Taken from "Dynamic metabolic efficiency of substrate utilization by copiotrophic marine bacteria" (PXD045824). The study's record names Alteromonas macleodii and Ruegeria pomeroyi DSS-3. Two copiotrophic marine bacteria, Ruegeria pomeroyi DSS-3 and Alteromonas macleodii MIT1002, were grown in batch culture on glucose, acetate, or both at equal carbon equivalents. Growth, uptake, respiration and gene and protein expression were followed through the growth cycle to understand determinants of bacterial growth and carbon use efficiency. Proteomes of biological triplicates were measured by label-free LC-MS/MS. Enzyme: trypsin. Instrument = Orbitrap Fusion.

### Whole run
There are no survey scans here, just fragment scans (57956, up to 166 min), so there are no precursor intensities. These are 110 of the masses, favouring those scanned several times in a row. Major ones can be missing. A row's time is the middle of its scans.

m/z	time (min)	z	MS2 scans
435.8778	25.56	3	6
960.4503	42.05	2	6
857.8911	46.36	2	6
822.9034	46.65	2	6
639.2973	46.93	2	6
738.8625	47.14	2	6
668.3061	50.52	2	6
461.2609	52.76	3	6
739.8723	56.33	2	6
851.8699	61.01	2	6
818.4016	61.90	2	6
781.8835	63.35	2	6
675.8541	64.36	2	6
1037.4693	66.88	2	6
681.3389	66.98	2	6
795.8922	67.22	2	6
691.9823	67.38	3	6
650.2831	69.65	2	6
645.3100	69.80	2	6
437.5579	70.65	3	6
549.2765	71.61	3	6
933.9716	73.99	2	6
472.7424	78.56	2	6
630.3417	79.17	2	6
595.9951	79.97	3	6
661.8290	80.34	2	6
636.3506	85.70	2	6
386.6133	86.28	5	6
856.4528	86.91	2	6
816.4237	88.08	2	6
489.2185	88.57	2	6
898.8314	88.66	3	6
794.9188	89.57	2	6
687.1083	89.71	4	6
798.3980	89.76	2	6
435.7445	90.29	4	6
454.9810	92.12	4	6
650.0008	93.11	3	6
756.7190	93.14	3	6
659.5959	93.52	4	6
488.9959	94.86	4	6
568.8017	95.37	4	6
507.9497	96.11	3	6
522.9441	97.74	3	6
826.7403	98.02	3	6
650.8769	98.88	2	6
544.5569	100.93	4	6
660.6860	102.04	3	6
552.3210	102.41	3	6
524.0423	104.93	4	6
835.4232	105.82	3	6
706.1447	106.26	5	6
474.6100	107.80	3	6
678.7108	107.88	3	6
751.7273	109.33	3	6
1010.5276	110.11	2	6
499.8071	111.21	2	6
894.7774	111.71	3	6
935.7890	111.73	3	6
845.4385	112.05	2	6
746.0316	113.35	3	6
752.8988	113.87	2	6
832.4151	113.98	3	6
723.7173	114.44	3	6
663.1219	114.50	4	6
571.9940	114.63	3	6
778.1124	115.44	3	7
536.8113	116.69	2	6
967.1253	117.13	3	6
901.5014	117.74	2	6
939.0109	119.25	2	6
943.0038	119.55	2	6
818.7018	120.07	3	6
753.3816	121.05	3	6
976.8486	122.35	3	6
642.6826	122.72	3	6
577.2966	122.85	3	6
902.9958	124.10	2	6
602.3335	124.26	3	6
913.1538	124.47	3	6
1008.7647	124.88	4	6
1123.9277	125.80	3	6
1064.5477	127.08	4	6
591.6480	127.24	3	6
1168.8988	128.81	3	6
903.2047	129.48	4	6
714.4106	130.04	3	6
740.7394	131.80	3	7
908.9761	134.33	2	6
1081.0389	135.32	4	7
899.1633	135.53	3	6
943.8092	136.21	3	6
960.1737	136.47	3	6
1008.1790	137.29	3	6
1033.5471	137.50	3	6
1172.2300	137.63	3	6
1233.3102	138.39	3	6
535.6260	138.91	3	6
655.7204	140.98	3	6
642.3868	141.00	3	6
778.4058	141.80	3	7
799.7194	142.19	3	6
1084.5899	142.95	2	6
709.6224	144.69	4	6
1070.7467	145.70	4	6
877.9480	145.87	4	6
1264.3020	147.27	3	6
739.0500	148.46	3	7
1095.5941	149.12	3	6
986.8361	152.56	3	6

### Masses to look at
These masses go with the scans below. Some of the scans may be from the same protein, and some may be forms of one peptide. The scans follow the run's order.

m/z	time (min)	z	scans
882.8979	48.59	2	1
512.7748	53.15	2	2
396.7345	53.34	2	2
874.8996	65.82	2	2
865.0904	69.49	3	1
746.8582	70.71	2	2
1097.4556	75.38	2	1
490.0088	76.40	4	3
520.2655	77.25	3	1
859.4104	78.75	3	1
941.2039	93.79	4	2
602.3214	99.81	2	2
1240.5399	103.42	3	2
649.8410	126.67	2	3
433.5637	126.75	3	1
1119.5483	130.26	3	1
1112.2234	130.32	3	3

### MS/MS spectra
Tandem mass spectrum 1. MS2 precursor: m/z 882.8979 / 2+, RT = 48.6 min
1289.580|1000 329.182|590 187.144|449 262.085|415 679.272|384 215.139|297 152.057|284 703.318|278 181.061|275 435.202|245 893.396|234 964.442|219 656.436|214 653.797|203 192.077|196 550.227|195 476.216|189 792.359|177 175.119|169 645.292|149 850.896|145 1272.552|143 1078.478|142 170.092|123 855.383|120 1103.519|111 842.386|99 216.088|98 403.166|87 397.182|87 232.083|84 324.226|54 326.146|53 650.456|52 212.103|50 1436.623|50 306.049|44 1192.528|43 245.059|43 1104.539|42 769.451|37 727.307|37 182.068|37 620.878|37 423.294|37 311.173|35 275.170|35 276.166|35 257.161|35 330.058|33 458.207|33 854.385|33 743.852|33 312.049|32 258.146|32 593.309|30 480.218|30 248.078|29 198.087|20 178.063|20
Fragment annotation: y2 (275.170) | y3 (435.202) | y4 (550.227) | y5 (679.272) | y6 (792.359) | y7 (893.396) | y8 (964.442) | y9 (1078.478) | y10 (1192.528) | y11 (1289.580) | y11(2+) (645.292) | y12 (1436.623) | b2 (215.139) | b3 (329.182) | b4 (476.216) | y2-18 (257.161) | y2-17 (258.146) | y11-17 (1272.552) | b3-18 (311.173) | b4-18 (458.207) | b8-18 (854.385) | a2 (187.144) | precursor-64(2+) (850.896) | int. PN (212.103) | int. NM[Oxidation] (262.085) | int. PNN (326.146) | int. PNNA (397.182)
Rank 1: TINM[Oxidation]PNNATIEDC[Carbamidomethyl]QK (99%)

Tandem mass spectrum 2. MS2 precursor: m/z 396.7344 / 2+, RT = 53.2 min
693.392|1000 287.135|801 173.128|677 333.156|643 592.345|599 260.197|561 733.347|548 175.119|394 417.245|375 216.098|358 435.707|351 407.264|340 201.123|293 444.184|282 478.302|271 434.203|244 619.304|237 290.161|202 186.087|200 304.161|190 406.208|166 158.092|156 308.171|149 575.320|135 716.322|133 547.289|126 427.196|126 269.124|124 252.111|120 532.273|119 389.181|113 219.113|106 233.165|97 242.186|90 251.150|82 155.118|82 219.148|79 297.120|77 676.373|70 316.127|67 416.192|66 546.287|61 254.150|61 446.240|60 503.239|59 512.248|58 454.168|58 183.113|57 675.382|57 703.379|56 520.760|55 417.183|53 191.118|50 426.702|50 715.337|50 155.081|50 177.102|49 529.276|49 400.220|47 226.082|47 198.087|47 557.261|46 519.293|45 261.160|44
Fragment annotation: y2 (260.197) | y3 (407.264) | y4 (478.302) | y5 (592.345) | y6 (693.392) | b2 (201.123) | y2-18 (242.186) | y5-17 (575.320) | y6-18 (675.382) | b2-18 (183.113) | a2 (173.128) | int. TNA-18 (269.124) | int. TNA (287.135) | int. NAF (333.156) | int. TNAF (434.203) | int. NAFL (446.240)
Rank 1: VTNAFLK (99%)
Apparently also in the isolation window: FGLHNSDIER (3+), giving y1 (175.119) | y2 (304.161) | y3 (417.245) | y4 (532.273) | y5 (619.304) | y6 (733.347)

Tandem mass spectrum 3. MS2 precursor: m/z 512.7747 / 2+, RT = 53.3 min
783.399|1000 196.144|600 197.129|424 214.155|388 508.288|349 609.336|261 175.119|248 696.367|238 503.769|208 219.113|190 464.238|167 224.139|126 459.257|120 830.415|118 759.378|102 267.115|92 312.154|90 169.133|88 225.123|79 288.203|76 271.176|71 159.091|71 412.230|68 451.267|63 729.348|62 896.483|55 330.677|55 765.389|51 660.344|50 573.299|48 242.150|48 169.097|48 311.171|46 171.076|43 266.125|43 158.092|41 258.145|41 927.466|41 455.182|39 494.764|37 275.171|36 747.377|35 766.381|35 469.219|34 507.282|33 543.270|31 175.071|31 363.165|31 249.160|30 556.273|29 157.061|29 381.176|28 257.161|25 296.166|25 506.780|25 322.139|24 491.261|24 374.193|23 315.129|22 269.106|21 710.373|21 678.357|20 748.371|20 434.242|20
Fragment annotation: y1 (175.119) | y2 (288.203) | y3 (451.267) | y4 (508.288) | y5 (609.336) | y6 (696.367) | y7 (783.399) | y8 (896.483) | b2 (242.150) | y1-17 (158.092) | y2-17 (271.176) | y3-17 (434.242) | y4-17 (491.261) | y5-18(2+) (296.166) | y6-18 (678.357) | y7-18 (765.389) | b2-18 (224.139) | b2-17 (225.123) | b3-18 (311.171) | b3-17 (312.154) | b6-18 (556.273) | a2 (214.155) | precursor-18(2+) (503.769) | int. SS-18 (157.061) | int. SS (175.071) | int. TGY (322.139)
Rank 1: QISSTGYLR (99%)

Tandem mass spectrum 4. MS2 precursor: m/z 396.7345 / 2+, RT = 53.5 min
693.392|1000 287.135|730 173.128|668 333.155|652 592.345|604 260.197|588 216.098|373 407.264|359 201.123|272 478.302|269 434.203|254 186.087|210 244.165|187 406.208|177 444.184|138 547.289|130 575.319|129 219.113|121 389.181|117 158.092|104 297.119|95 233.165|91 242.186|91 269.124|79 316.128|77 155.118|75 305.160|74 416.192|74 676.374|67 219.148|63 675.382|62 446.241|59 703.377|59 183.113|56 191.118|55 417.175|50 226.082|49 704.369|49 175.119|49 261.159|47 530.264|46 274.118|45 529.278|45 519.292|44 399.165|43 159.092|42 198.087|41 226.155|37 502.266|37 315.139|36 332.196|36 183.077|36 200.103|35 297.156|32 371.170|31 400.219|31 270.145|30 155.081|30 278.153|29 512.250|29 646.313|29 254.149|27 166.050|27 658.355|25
Same precursor as scan 2 and at about the same time. Shared peaks include scan 2's b2, y2, y3, y4, y5 and y6.
Fragment annotation: y2 (260.197) | y3 (407.264) | y4 (478.302) | y5 (592.345) | y6 (693.392) | b2 (201.123) | y2-18 (242.186) | y5-17 (575.319) | y6-18 (675.382) | b2-18 (183.113) | b3-18 (297.156) | a2 (173.128) | int. NA-28 (158.092) | int. NA (186.087) | int. AF-28 (191.118) | int. TN-18 (198.087) | int. TN (216.098) | int. AF (219.113) | int. FL-28 (233.165) | int. FL (261.159) | int. TNA-18 (269.124) | int. TNA (287.135) | int. AFL (332.196) | int. NAF (333.155) | int. TNAF (434.203) | int. NAFL (446.241)
Rank 1: VTNAFLK (99%)

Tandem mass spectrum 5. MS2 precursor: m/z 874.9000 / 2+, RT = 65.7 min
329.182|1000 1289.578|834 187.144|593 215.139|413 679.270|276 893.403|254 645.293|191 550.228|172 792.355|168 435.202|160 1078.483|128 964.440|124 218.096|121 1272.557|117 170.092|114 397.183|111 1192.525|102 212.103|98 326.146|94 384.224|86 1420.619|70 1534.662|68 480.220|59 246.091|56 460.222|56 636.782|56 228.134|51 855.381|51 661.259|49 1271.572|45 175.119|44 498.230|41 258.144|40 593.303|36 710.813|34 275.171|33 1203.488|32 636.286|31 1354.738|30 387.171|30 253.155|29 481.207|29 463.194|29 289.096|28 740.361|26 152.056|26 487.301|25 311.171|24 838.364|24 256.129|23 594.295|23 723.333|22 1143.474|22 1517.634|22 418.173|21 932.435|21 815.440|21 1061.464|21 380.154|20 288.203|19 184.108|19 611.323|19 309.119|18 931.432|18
Compared with scan 1, this peptide measures about 16.00 Da lighter. Recurring here: scan 1's y5, y6, y7, y8, y9, y10, y11 and y11(2+). Shifted by that mass: scan 1's b4 to 460.222, y12 to 1420.619.
Fragment annotation: y2 (275.171) | y3 (435.202) | y4 (550.228) | y5 (679.270) | y6 (792.355) | y7 (893.403) | y8 (964.440) | y9 (1078.483) | y10 (1192.525) | y11 (1289.578) | y11(2+) (645.293) | y12 (1420.619) | y12(2+) (710.813) | y13 (1534.662) | b2 (215.139) | b3 (329.182) | b4 (460.222) | y2-17 (258.144) | y3-17 (418.173) | y5-18 (661.259) | y9-17 (1061.464) | y11-18 (1271.572) | y11-17 (1272.557) | y11-18(2+) (636.286) | y11-17(2+) (636.782) | y13-17 (1517.634) | b3-18 (311.171) | a2 (187.144) | int. PN-28 (184.108) | int. PN (212.103) | int. NM-28 (218.096) | int. IN (228.134) | int. NM (246.091) | int. C[Carbamidomethyl]Q (289.096) | int. PNN (326.146) | int. PNNA (397.183) | int. PNNAT (498.230)
Rank 1: TINMPNNATIEDC[Carbamidomethyl]QK (99%)

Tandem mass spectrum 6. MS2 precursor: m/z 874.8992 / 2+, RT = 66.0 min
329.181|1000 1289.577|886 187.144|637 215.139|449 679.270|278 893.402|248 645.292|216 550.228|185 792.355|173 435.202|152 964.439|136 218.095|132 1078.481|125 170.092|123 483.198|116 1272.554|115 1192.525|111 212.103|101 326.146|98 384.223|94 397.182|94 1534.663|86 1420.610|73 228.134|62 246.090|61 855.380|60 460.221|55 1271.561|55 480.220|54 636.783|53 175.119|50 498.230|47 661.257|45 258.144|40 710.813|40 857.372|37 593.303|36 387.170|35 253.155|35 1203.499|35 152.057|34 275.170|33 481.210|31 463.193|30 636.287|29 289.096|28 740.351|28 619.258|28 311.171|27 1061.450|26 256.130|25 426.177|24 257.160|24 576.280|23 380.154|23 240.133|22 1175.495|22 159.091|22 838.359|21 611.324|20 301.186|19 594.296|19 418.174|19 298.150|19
Same precursor as scan 5 and at about the same time. The peaks in common include that scan's y8, y9, y10, y11, y11(2+), y12, y12(2+) and y13.
Fragment annotation: y2 (275.170) | y3 (435.202) | y4 (550.228) | y5 (679.270) | y6 (792.355) | y7 (893.402) | y8 (964.439) | y9 (1078.481) | y10 (1192.525) | y11 (1289.577) | y11(2+) (645.292) | y12 (1420.610) | y12(2+) (710.813) | y13 (1534.663) | b2 (215.139) | b3 (329.181) | b4 (460.221) | y2-18 (257.160) | y2-17 (258.144) | y3-17 (418.174) | y5-18 (661.257) | y9-17 (1061.450) | y10-17 (1175.495) | y11-18 (1271.561) | y11-17 (1272.554) | y11-18(2+) (636.287) | y11-17(2+) (636.783) | b3-18 (311.171) | a2 (187.144) | a3 (301.186) | int. PN (212.103) | int. NM-28 (218.095) | int. IN (228.134) | int. NM (246.090) | int. C[Carbamidomethyl]Q (289.096) | int. PNN (326.146) | int. PNNA (397.182) | int. PNNAT (498.230)
Rank 1: TINMPNNATIEDC[Carbamidomethyl]QK (99%)

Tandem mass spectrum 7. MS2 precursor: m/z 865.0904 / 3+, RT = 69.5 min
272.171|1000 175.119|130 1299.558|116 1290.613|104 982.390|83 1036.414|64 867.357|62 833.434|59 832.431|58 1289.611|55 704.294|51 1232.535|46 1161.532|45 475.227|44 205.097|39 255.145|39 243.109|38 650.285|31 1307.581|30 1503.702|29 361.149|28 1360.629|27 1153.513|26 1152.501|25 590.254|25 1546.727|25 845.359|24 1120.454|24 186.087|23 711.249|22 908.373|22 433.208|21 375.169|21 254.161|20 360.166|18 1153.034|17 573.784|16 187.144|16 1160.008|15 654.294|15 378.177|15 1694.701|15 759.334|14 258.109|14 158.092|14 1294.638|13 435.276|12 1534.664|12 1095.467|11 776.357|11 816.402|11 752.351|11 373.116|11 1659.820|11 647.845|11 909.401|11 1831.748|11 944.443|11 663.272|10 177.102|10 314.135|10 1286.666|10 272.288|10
Fragment annotation: y1 (175.119) | y2 (272.171) | y7 (845.359) | y11 (1307.581) | y11(2+) (654.294) | y13 (1503.702) | y13(2+) (752.351) | y14(2+) (816.402) | b2 (186.087) | b3 (243.109) | b6 (663.272) | b7 (776.357) | b12 (1286.666) | b21(2+) (1161.532) | y2-18 (254.161) | y2-17 (255.145) | y5-17(2+) (314.135) | b7-17 (759.334) | b9-18 (944.443) | b21-17(2+) (1153.034) | a2 (158.092) | int. EQ (258.109) | int. C[Carbamidomethyl]PD (373.116)
Rank 1: ANGYEQLSVKPVPLDHSNC[Carbamidomethyl]PDPR (90%)

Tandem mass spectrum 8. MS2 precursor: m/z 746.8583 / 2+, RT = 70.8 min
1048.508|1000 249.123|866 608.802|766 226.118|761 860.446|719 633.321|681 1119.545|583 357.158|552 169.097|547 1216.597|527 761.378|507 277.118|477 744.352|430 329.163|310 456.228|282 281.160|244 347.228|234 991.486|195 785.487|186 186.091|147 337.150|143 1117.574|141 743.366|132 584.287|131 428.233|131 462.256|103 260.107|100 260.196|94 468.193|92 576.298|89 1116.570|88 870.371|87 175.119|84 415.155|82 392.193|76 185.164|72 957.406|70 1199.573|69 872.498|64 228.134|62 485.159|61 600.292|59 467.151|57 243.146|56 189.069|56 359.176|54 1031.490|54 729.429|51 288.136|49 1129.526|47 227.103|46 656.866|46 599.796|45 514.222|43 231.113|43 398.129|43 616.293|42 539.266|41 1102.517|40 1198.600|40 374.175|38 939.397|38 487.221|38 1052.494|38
Fragment annotation: y2 (260.196) | y3 (347.228) | y4 (462.256) | y5 (576.298) | y6 (633.321) | y7 (761.378) | y8 (860.446) | y9 (991.486) | y10 (1048.508) | y11 (1119.545) | y12 (1216.597) | y12(2+) (608.802) | b2 (277.118) | b3 (374.175) | y6-17 (616.293) | y7-18 (743.366) | y7-17 (744.352) | y10-17 (1031.490) | y11-17 (1102.517) | y12-17 (1199.573) | y12-18(2+) (599.796) | y12-17(2+) (600.292) | a2 (249.123) | int. PA (169.097) | int. GM (189.069) | int. PAG (226.118) | int. EP (227.103) | int. VQ (228.134) | int. AGM (260.107) | int. GMV (288.136) | int. PAGM (357.158) | int. MVQ (359.176) | int. QGND (415.155) | int. PAGMV (456.228) | int. PAGMVQ (584.287)
Rank 1: FEPAGMVQGNDSIK (99%)

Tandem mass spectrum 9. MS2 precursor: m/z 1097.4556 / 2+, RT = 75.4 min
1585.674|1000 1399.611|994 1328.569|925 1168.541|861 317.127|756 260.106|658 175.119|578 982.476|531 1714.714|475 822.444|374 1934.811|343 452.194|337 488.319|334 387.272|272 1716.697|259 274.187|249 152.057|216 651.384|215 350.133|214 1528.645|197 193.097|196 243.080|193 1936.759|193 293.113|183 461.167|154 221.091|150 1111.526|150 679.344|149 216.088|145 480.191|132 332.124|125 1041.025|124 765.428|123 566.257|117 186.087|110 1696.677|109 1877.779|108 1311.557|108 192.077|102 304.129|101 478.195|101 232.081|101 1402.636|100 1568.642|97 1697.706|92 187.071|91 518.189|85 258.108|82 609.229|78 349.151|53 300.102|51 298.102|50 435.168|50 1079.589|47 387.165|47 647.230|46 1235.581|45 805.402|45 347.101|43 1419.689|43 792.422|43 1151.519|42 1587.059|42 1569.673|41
Fragment annotation: y1 (175.119) | y2 (274.187) | y3 (387.272) | y4 (488.319) | y5 (651.384) | y6 (765.428) | y7 (822.444) | y8 (982.476) | y9 (1111.526) | y10 (1168.541) | y11 (1328.569) | y12 (1399.611) | y13 (1528.645) | y14 (1585.674) | y15 (1714.714) | y16 (1877.779) | y17 (1934.811) | b2 (260.106) | b3 (317.127) | b4 (480.191) | b5 (609.229) | y10-17 (1151.519) | y11-17 (1311.557) | y14-17 (1568.642) | b2-17 (243.080) | b3-17 (300.102) | a4 (452.194) | int. QG (186.087) | int. EG (187.071) | int. GY-28 (193.097) | int. GY (221.091) | int. GEA (258.108) | int. YE (293.113) | int. GYE-18 (332.124) | int. C[Carbamidomethyl]GE (347.101) | int. QGY (349.151) | int. GYE (350.133) | int. QGYE (478.195)
Rank 1: MQGYEGEAC[Carbamidomethyl]GEC[Carbamidomethyl]GNYTLVR (99%)

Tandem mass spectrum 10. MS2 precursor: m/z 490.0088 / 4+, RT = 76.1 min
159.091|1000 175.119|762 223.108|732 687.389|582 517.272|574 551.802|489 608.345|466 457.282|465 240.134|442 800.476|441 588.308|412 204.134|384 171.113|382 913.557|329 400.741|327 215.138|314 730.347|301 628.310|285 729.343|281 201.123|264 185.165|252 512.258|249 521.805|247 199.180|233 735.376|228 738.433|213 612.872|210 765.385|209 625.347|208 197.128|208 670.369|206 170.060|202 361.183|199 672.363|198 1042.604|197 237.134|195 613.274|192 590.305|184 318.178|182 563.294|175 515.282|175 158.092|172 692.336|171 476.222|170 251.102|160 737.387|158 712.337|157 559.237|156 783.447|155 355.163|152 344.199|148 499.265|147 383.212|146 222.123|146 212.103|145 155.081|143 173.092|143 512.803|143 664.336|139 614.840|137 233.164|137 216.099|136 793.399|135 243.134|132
Fragment annotation: y2 (204.134) | y3 (318.178) | y6 (687.389) | y6(2+) (344.199) | y7 (800.476) | y7(2+) (400.741) | y8 (913.557) | y8(2+) (457.282) | y9 (1042.604) | y9(2+) (521.805) | y10(2+) (614.840) | y11(2+) (672.363) | y13(2+) (765.385) | b2 (171.113) | b7 (729.343) | y6-17 (670.369) | y7-17 (783.447) | y9-18(2+) (512.803) | imm(W) (159.091)
Rank 1: AVEKDADWELINRVNGK (99%)
Apparently also in the isolation window: SRGVYETPGGTILLEAHR (4+), giving y1 (175.119) | y3 (383.212) | y4 (512.258) | b5 (563.294) | b6 (692.336)

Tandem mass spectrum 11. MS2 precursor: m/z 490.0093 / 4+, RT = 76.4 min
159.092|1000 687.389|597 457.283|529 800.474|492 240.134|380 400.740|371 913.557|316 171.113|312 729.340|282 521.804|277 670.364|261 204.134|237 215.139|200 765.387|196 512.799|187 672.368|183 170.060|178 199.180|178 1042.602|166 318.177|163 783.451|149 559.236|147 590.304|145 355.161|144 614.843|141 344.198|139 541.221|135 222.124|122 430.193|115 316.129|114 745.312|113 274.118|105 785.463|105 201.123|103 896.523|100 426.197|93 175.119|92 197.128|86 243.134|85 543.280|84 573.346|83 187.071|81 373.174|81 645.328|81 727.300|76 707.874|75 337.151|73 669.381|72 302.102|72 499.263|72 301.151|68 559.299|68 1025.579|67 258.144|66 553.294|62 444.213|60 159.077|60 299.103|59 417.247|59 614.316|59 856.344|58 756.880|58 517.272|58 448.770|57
Same precursor as scan 10 and at about the same time. The peaks in common include scan 10's y7, y7(2+), y8, y8(2+), y9, y9(2+), y10(2+) and y13(2+).
Fragment annotation: y2 (204.134) | y3 (318.177) | y4 (417.247) | y5 (573.346) | y6 (687.389) | y6(2+) (344.198) | y7 (800.474) | y7(2+) (400.740) | y8 (913.557) | y8(2+) (457.283) | y9 (1042.602) | y9(2+) (521.804) | y10(2+) (614.843) | y12(2+) (707.874) | y13(2+) (765.387) | y14(3+) (553.294) | b2 (171.113) | b5 (543.280) | b6 (614.316) | b7 (729.340) | y3-17 (301.151) | y6-17 (670.364) | y7-17 (783.451) | y8-17 (896.523) | y8-17(2+) (448.770) | y9-17 (1025.579) | y9-18(2+) (512.799) | y13-17(2+) (756.880) | int. DA-28 (159.077) | int. DA (187.071) | int. EL-28 (215.139) | int. EK-18 (240.134) | int. EL (243.134) | int. EK (258.144) | int. WE (316.129) | int. EKD-18 (355.161) | int. EKD (373.174) | int. KDAD (430.193) | imm(W) (159.092)
Rank 1: AVEKDADWELINRVNGK (99%)

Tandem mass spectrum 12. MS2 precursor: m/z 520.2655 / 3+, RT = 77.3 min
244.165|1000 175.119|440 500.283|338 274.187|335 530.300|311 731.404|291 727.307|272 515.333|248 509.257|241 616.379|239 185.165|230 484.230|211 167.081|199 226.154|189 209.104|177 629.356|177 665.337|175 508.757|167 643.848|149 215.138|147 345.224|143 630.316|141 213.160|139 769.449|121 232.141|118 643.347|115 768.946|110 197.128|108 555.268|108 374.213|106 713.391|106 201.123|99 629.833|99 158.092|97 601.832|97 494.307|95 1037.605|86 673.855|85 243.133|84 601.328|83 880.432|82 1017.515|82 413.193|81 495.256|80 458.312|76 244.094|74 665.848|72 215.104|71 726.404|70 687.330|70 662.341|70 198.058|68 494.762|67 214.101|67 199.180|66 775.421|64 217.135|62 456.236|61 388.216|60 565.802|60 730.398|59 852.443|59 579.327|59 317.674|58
Against scan 11, this peptide measures about 398.23 Da lighter. Shifted by that mass, divided by the ion's charge: scan 11's y5 to 175.119 (y1 here), y8 to 515.333 (y4 here), y12(2+) to 508.757 (y8(2+) here).
Fragment annotation: y1 (175.119) | y4 (515.333) | y8(2+) (508.757) | y10(2+) (630.316) | y1-17 (158.092)
Rank 1: AVEKDADWELINR (90%)
Apparently also in the isolation window: HAGFAAGDVDTGLIGR (3+), giving b2 (209.104) | y2 (232.141) | y3 (345.224) | b4 (413.193) | y4 (458.312) | b5 (484.230) | b6 (555.268) | y6 (616.379) | y7 (731.404)

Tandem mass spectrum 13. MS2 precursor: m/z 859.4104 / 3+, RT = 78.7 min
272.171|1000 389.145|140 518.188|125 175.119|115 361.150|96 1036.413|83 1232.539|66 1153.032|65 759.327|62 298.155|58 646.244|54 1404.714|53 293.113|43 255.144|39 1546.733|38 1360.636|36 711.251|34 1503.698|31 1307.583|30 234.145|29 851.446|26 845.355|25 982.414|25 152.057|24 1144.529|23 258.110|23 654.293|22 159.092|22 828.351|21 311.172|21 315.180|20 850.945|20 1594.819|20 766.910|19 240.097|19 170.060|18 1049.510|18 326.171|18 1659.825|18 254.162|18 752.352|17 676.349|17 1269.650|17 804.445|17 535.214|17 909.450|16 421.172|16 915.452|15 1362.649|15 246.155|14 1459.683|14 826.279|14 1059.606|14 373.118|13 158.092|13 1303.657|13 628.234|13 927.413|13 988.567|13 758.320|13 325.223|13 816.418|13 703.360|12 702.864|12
Relative to scan 7, the neutral mass is about 17.04 Da lighter. Shared peaks include scan 7's y1, y2, y7, y11, y11(2+), y13 and y13(2+). Moved by the same mass, divided by the ion's charge: that scan's b6 to 646.244, b7 to 759.327, b12 to 1269.650, b21(2+) to 1153.032.
Fragment annotation: y1 (175.119) | y2 (272.171) | y6 (758.320) | y7 (845.355) | y8 (982.414) | y11 (1307.583) | y11(2+) (654.293) | y13 (1503.698) | y13(2+) (752.352) | y16(2+) (909.450) | b4 (389.145) | b5 (518.188) | b6 (646.244) | b7 (759.327) | b12 (1269.650) | b15 (1594.819) | b21(2+) (1153.032) | y1-17 (158.092) | y2-18 (254.162) | y2-17 (255.144) | b6-18 (628.234) | b8-18 (828.351) | b9-18 (927.413) | a4 (361.150) | int. EQ-18 (240.097) | int. EQ (258.110) | int. YE (293.113) | int. VKP (325.223) | int. PLD (326.171) | int. C[Carbamidomethyl]PD (373.118) | int. YEQ (421.172)
Rank 1: AN[Ammonia-loss]GYEQLSVKPVPLDHSNC[Carbamidomethyl]PDPR (70%)

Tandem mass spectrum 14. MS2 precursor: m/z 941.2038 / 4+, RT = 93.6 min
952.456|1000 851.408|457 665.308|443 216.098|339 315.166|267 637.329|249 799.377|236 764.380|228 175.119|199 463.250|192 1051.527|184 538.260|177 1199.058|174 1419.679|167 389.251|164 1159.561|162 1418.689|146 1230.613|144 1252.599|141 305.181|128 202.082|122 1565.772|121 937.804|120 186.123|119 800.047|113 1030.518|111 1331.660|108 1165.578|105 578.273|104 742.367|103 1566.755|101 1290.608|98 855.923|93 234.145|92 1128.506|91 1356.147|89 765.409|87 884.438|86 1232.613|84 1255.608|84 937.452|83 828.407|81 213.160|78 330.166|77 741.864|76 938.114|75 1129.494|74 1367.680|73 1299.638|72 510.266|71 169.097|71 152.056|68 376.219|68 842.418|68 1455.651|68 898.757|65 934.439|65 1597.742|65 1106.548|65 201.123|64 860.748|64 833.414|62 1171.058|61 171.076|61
Fragment annotation: y2 (234.145) | y3 (305.181) | y4 (376.219) | y5 (463.250) | y6 (578.273) | y7 (665.308) | y8 (764.380) | y9 (851.408) | y10 (952.456) | y11 (1051.527) | y13 (1252.599) | b3 (330.166) | b5 (538.260) | b6 (637.329) | b14(2+) (741.864) | b15 (1597.742) | b15(2+) (799.377) | b16(2+) (855.923) | b17(2+) (884.438) | b23(2+) (1199.058) | b24(2+) (1255.608) | b26(2+) (1356.147) | b27(3+) (937.452) | y10-18 (934.439) | b25-17(2+) (1290.608) | a5 (510.266) | int. GK (186.123) | int. LS (201.123) | int. SN (202.082) | int. KGE (315.166) | b14(2+) isotope (742.367)
Rank 1: TDLAHVKPEGATFDDIGKGEEEGLSNVTSVSDSAASK (99%)

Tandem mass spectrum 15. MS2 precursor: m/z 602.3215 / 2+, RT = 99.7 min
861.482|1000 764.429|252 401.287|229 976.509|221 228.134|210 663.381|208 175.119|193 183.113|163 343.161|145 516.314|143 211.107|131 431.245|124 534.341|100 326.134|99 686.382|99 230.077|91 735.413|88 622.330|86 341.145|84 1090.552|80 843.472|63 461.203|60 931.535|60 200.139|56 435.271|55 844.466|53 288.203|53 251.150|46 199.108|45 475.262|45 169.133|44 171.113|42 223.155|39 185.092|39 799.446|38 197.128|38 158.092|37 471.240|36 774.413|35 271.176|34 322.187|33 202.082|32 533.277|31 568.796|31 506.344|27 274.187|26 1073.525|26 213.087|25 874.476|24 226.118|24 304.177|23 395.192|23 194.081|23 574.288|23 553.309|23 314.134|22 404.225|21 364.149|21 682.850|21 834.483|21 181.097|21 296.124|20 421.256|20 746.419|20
Fragment annotation: y1 (175.119) | y2 (288.203) | y3 (401.287) | y4 (516.314) | y5 (663.381) | y6 (764.429) | y7 (861.482) | y7(2+) (431.245) | y8 (976.509) | y9 (1090.552) | b2 (228.134) | b3 (343.161) | y1-17 (158.092) | y2-17 (271.176) | y6-18 (746.419) | y7-18 (843.472) | y9-17 (1073.525) | b2-17 (211.107) | b3-17 (326.134) | a2 (200.139) | int. PT-28 (171.113) | int. PT-18 (181.097) | int. DP-28 (185.092) | int. PT (199.108) | int. ND-28 (202.082) | int. DP (213.087) | int. ND (230.077) | int. DPT-18 (296.124) | int. DPT (314.134) | int. TFD (364.149) | int. DPTF (461.203) | int. PTFDL (574.288)
Rank 1: LNDPTFDLLR (99%)

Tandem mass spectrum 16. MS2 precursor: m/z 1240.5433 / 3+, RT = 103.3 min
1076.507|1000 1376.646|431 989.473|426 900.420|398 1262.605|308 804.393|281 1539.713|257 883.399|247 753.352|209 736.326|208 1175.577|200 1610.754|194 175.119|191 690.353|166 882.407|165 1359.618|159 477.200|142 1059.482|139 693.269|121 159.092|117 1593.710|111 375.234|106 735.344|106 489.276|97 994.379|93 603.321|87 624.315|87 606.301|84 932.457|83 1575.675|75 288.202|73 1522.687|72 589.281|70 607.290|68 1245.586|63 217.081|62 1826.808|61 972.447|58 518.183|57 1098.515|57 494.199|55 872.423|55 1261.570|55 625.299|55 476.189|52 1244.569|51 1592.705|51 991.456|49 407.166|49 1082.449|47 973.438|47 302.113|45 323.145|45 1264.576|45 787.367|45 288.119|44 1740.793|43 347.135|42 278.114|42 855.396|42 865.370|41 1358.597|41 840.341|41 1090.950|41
Fragment annotation: y1 (175.119) | y2 (288.202) | y3 (375.234) | y4 (489.276) | y5 (603.321) | y6 (690.353) | y7 (804.393) | y8 (932.457) | y9 (989.473) | y10 (1076.507) | y11 (1175.577) | y12 (1262.605) | y13 (1376.646) | y14 (1539.713) | y15 (1610.754) | y17 (1826.808) | b3 (323.145) | b6 (624.315) | b7 (753.352) | b8 (900.420) | b10 (1098.515) | b11 (1261.570) | b14 (1592.705) | b19(2+) (1090.950) | y7-17 (787.367) | y9-17 (972.447) | y10-17 (1059.482) | y12-17 (1245.586) | y13-17 (1359.618) | y14-17 (1522.687) | y15-17 (1593.710) | b4-17 (407.166) | b5-17 (494.199) | b6-18 (606.301) | b6-17 (607.290) | b7-18 (735.344) | b7-17 (736.326) | b8-18 (882.407) | b8-17 (883.399) | b11-17 (1244.569) | b12-18 (1358.597) | b14-17 (1575.675) | b19-17(2+) (1082.449) | a8 (872.423) | int. DT (217.081) | int. YN (278.114) | int. SEA (288.119) | int. DW (302.113) | int. PTYD (477.200) | int. DTDW (518.183) | int. PTYDTD (693.269) | imm(W) (159.092)
Rank 1: QGHTSIEFPTYDTDWDSEAYNSVSGQNSNNSIR (99%)

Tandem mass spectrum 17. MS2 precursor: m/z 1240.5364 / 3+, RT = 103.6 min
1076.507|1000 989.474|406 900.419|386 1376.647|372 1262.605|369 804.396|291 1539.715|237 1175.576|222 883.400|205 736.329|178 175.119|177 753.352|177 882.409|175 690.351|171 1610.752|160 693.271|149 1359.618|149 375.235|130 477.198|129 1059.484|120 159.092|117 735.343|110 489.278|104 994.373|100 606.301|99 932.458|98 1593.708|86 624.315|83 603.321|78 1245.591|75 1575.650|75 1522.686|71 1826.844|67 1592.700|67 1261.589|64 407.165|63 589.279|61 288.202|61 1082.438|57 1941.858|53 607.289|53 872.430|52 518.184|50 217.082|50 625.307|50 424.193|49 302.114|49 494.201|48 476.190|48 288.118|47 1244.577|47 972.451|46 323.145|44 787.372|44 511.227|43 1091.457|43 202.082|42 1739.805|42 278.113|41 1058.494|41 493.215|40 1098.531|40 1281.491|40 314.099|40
The same precursor as scan 16 and at about the same time. Shared peaks include that scan's y9, y10, y11, y12, y13, y14, y15 and y17.
Fragment annotation: y1 (175.119) | y2 (288.202) | y3 (375.235) | y4 (489.278) | y5 (603.321) | y6 (690.351) | y7 (804.396) | y8 (932.458) | y9 (989.474) | y10 (1076.507) | y11 (1175.576) | y12 (1262.605) | y13 (1376.647) | y14 (1539.715) | y15 (1610.752) | y16 (1739.805) | y17 (1826.844) | y18 (1941.858) | b3 (323.145) | b4 (424.193) | b5 (511.227) | b6 (624.315) | b7 (753.352) | b8 (900.419) | b10 (1098.531) | b11 (1261.589) | b14 (1592.700) | y7-17 (787.372) | y9-17 (972.451) | y10-18 (1058.494) | y10-17 (1059.484) | y12-17 (1245.591) | y13-17 (1359.618) | y14-17 (1522.686) | y15-17 (1593.708) | b4-17 (407.165) | b5-18 (493.215) | b5-17 (494.201) | b6-18 (606.301) | b6-17 (607.289) | b7-18 (735.343) | b7-17 (736.329) | b8-18 (882.409) | b8-17 (883.400) | b14-17 (1575.650) | b19-17(2+) (1082.438) | a8 (872.430) | int. NS (202.082) | int. DT (217.082) | int. YN (278.113) | int. SEA (288.118) | int. DW (302.114) | int. PTYD (477.198) | int. PTYDTD (693.271) | imm(W) (159.092)
Rank 1: QGHTSIEFPTYDTDWDSEAYNSVSGQNSNNSIR (99%)

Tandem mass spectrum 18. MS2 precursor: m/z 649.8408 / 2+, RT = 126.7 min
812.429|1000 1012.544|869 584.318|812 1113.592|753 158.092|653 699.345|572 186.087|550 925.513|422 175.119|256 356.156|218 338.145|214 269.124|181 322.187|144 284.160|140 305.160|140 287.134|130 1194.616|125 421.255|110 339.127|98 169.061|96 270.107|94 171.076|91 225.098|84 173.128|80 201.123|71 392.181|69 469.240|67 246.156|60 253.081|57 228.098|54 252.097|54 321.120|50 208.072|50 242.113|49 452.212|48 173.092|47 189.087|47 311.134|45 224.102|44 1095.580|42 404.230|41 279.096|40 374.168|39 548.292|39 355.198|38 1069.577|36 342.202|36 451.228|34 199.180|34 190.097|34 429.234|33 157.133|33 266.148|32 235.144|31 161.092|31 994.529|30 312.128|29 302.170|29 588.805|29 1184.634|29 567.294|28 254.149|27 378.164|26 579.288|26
Fragment annotation: y1 (175.119) | y2 (322.187) | y3 (421.255) | y4 (584.318) | y5 (699.345) | y6 (812.429) | y7 (925.513) | y8 (1012.544) | y9 (1113.592) | y10 (1184.634) | b2 (186.087) | b3 (287.134) | b4 (374.168) | y2-17 (305.160) | y3-17 (404.230) | y4-17 (567.294) | y8-18 (994.529) | y9-18 (1095.580) | y9-18(2+) (548.292) | b2-17 (169.061) | b3-18 (269.124) | b3-17 (270.107) | b4-18 (356.156) | b5-18 (469.240) | a2 (158.092) | int. TS-28 (161.092) | int. TS-18 (171.076) | int. AT (173.092) | int. SI-28 (173.128) | int. TS (189.087) | int. SI (201.123) | int. DY (279.096) | int. TSI-18 (284.160) | int. TSI (302.170) | int. ILD (342.202) | int. DYV (378.164) | int. LDY (392.181) | int. SILD (429.234)
Rank 1: NATSILDYVFR (99%)

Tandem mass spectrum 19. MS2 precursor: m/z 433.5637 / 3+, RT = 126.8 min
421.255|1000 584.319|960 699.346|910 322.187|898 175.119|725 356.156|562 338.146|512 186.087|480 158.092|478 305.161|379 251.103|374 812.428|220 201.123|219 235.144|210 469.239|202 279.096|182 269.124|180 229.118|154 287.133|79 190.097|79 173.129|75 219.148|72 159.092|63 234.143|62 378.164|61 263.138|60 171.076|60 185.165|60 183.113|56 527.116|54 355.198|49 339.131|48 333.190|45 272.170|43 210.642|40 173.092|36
The same neutral mass as scan 18, at another charge and at about the same time. Recurring here: scan 18's b2, b3, y1, y2, y3, y4, y5 and y6.
Fragment annotation: y1 (175.119) | y2 (322.187) | y3 (421.255) | y4 (584.319) | y5 (699.346) | y6 (812.428) | b2 (186.087) | b3 (287.133) | y2-17 (305.161) | b3-18 (269.124) | b4-18 (356.156) | b5-18 (469.239) | a2 (158.092) | int. AT (173.092) | int. SI-28 (173.129) | int. SI-18 (183.113) | int. SI (201.123) | int. LD (229.118) | int. YV-28 (235.144) | int. DY-28 (251.103) | int. YV (263.138) | int. DY (279.096) | int. DYV (378.164)
Rank 1: NATSILDYVFR (99%)

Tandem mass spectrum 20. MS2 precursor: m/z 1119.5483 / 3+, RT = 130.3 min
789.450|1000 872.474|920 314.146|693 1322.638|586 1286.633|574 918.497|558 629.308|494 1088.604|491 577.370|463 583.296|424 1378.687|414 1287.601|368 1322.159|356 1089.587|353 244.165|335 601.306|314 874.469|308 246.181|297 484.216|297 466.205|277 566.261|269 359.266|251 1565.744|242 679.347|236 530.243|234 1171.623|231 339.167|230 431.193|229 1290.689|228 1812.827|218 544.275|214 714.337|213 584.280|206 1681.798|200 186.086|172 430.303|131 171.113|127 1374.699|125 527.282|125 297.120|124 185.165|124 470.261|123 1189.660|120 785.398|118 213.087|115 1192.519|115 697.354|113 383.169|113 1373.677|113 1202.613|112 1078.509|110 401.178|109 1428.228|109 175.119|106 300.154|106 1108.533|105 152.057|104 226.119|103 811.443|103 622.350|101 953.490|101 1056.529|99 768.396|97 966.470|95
Fragment annotation: y2 (246.181) | y3 (359.266) | y4 (430.303) | y5 (577.370) | y7 (789.450) | y8 (918.497) | y10 (1088.604) | y11 (1189.660) | y12 (1290.689) | y14 (1565.744) | y20(2+) (1108.533) | y24(2+) (1286.633) | y25(2+) (1322.159) | y26(2+) (1378.687) | y27(2+) (1428.228) | b2 (186.086) | b3 (314.146) | b4 (401.178) | b6 (601.306) | y11-18 (1171.623) | b3-17 (297.120) | b4-18 (383.169) | b5-18 (484.216) | b7-17 (697.354) | b8-17 (768.396) | b10-17 (966.470) | int. IG (171.113) | int. PD (213.087) | int. GIE (300.154) | int. PDFA (431.193) | int. PTGTI (470.261) | int. PTGTIG (527.282) | int. PDFAL (544.275)
Rank 1: NAQSTVIAPTGTIGLVMDC[Carbamidomethyl]DTTGIEPDFALVK with a sodium ion in place of a proton (+21.982 Da); the site is not settled (90%)

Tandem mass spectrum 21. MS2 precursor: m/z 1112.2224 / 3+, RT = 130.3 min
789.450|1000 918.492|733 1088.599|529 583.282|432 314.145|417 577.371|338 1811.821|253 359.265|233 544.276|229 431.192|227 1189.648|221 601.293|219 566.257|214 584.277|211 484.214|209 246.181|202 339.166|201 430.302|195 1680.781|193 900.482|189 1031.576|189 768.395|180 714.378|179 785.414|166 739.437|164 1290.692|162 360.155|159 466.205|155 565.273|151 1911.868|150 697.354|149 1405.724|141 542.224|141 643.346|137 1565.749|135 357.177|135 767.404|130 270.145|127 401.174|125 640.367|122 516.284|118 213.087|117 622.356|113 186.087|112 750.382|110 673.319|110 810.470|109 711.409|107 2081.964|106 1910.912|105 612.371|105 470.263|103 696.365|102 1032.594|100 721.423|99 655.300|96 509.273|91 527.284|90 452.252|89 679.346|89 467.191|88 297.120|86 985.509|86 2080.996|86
Compared with scan 20, this peptide measures about 21.98 Da lighter. Shared peaks include scan 20's y4, y5, y7, y8, y10, y11, y12 and y14.
Fragment annotation: y2 (246.181) | y3 (359.265) | y4 (430.302) | y5 (577.371) | y7 (789.450) | y8 (918.492) | y9 (1031.576) | y10 (1088.599) | y11 (1189.648) | y12 (1290.692) | y13 (1405.724) | y14 (1565.749) | y15 (1680.781) | y16 (1811.821) | y19 (2080.996) | b2 (186.087) | b3 (314.145) | b4 (401.174) | b6 (601.293) | b7 (714.378) | b8 (785.414) | y8-18 (900.482) | b3-17 (297.120) | b5-18 (484.214) | b6-18 (583.282) | b7-18 (696.365) | b7-17 (697.354) | b8-18 (767.404) | b8-17 (768.395) | int. PD (213.087) | int. APT (270.145) | int. PTGT (357.177) | int. PDF (360.155) | int. PDFA (431.192) | int. PTGTI (470.263) | int. PTGTIG (527.284) | int. PDFAL (544.276) | int. PDFALV (643.346)
Rank 1: NAQSTVIAPTGTIGLVMDC[Carbamidomethyl]DTTGIEPDFALVK (90%); else NAQTSVIAPTGTIGLVMDC[Carbamidomethyl]DTTGIEPDFALVK (10%)

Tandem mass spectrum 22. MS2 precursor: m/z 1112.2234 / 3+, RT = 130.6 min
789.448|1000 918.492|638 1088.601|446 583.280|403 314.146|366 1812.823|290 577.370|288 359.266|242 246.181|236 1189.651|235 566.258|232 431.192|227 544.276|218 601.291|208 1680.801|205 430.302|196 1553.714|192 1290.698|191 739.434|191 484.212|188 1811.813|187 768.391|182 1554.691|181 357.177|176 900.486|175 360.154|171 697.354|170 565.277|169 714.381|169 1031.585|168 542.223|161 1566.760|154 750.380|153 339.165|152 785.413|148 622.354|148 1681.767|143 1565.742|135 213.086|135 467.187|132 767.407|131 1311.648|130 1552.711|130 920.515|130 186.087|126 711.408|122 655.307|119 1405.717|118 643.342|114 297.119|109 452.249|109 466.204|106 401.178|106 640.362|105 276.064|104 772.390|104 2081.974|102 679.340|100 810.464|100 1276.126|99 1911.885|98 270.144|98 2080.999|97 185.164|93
Same precursor as scan 21 and at about the same time. The peaks in common include that scan's y10, y11, y12, y13, y14, y15, y16 and y19.
Fragment annotation: y2 (246.181) | y3 (359.266) | y4 (430.302) | y5 (577.370) | y7 (789.448) | y8 (918.492) | y9 (1031.585) | y10 (1088.601) | y11 (1189.651) | y12 (1290.698) | y13 (1405.717) | y14 (1565.742) | y15 (1680.801) | y16 (1811.813) | y19 (2080.999) | b2 (186.087) | b3 (314.146) | b4 (401.178) | b6 (601.291) | b7 (714.381) | b8 (785.413) | y8-18 (900.486) | y30-17(2+) (1566.760) | b3-17 (297.119) | b5-18 (484.212) | b6-18 (583.280) | b7-17 (697.354) | b8-18 (767.407) | b8-17 (768.391) | int. PD (213.086) | int. APT (270.144) | int. DC[Carbamidomethyl] (276.064) | int. PTGT (357.177) | int. PDF (360.154) | int. PDFA (431.192) | int. PDFAL (544.276) | int. PDFALV (643.342) | y16 isotope (1812.823)
Rank 1: NAQSTVIAPTGTIGLVMDC[Carbamidomethyl]DTTGIEPDFALVK (95%)

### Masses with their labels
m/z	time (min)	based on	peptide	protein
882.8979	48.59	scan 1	TINM[Oxidation]PNNATIEDC[Carbamidomethyl]QK	nrdJ
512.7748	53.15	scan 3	QISSTGYLR	nrdJ
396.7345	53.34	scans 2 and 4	VTNAFLK	nrdJ
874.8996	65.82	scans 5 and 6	TINMPNNATIEDC[Carbamidomethyl]QK	nrdJ
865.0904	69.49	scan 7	ANGYEQLSVKPVPLDHSNC[Carbamidomethyl]PDPR	nrdJ
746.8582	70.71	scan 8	FEPAGMVQGNDSIK	nrdJ
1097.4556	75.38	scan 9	MQGYEGEAC[Carbamidomethyl]GEC[Carbamidomethyl]GNYTLVR	nrdJ
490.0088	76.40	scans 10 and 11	AVEKDADWELINRVNGK	nrdJ
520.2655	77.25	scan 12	AVEKDADWELINR	nrdJ
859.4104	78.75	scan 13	AN[Ammonia-loss]GYEQLSVKPVPLDHSNC[Carbamidomethyl]PDPR (uncertain)	nrdJ, if the peptide is right
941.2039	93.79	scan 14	TDLAHVKPEGATFDDIGKGEEEGLSNVTSVSDSAASK	nrdJ
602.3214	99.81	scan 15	LNDPTFDLLR	nrdJ
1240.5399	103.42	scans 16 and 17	QGHTSIEFPTYDTDWDSEAYNSVSGQNSNNSIR	nrdJ
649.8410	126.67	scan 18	NATSILDYVFR	nrdJ
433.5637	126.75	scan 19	NATSILDYVFR	nrdJ
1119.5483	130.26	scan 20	NAQSTVIAPTGTIGLVMDC[Carbamidomethyl]DTTGIEPDFALVK with a sodium ion in place of a proton (+21.982 Da); the site is not settled	nrdJ
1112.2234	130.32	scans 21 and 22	NAQSTVIAPTGTIGLVMDC[Carbamidomethyl]DTTGIEPDFALVK	nrdJ

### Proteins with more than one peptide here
- Scans 1, 2, 3, 4, 5, 6, 7, 8, 9, 10, 11, 12, 14, 15, 16, 17, 18, 19, 20, 21 and 22: 13 peptides of Vitamin B12-dependent ribonucleotide reductase (nrdJ, Q5LRJ1). These scans cover residues 362-418, 612-634, 657-688, 791-800, 873-887, 1038-1062, 1072-1108, 1115-1123 and 1179-1197 of its 1214 residues. Scan 13 may belong here too.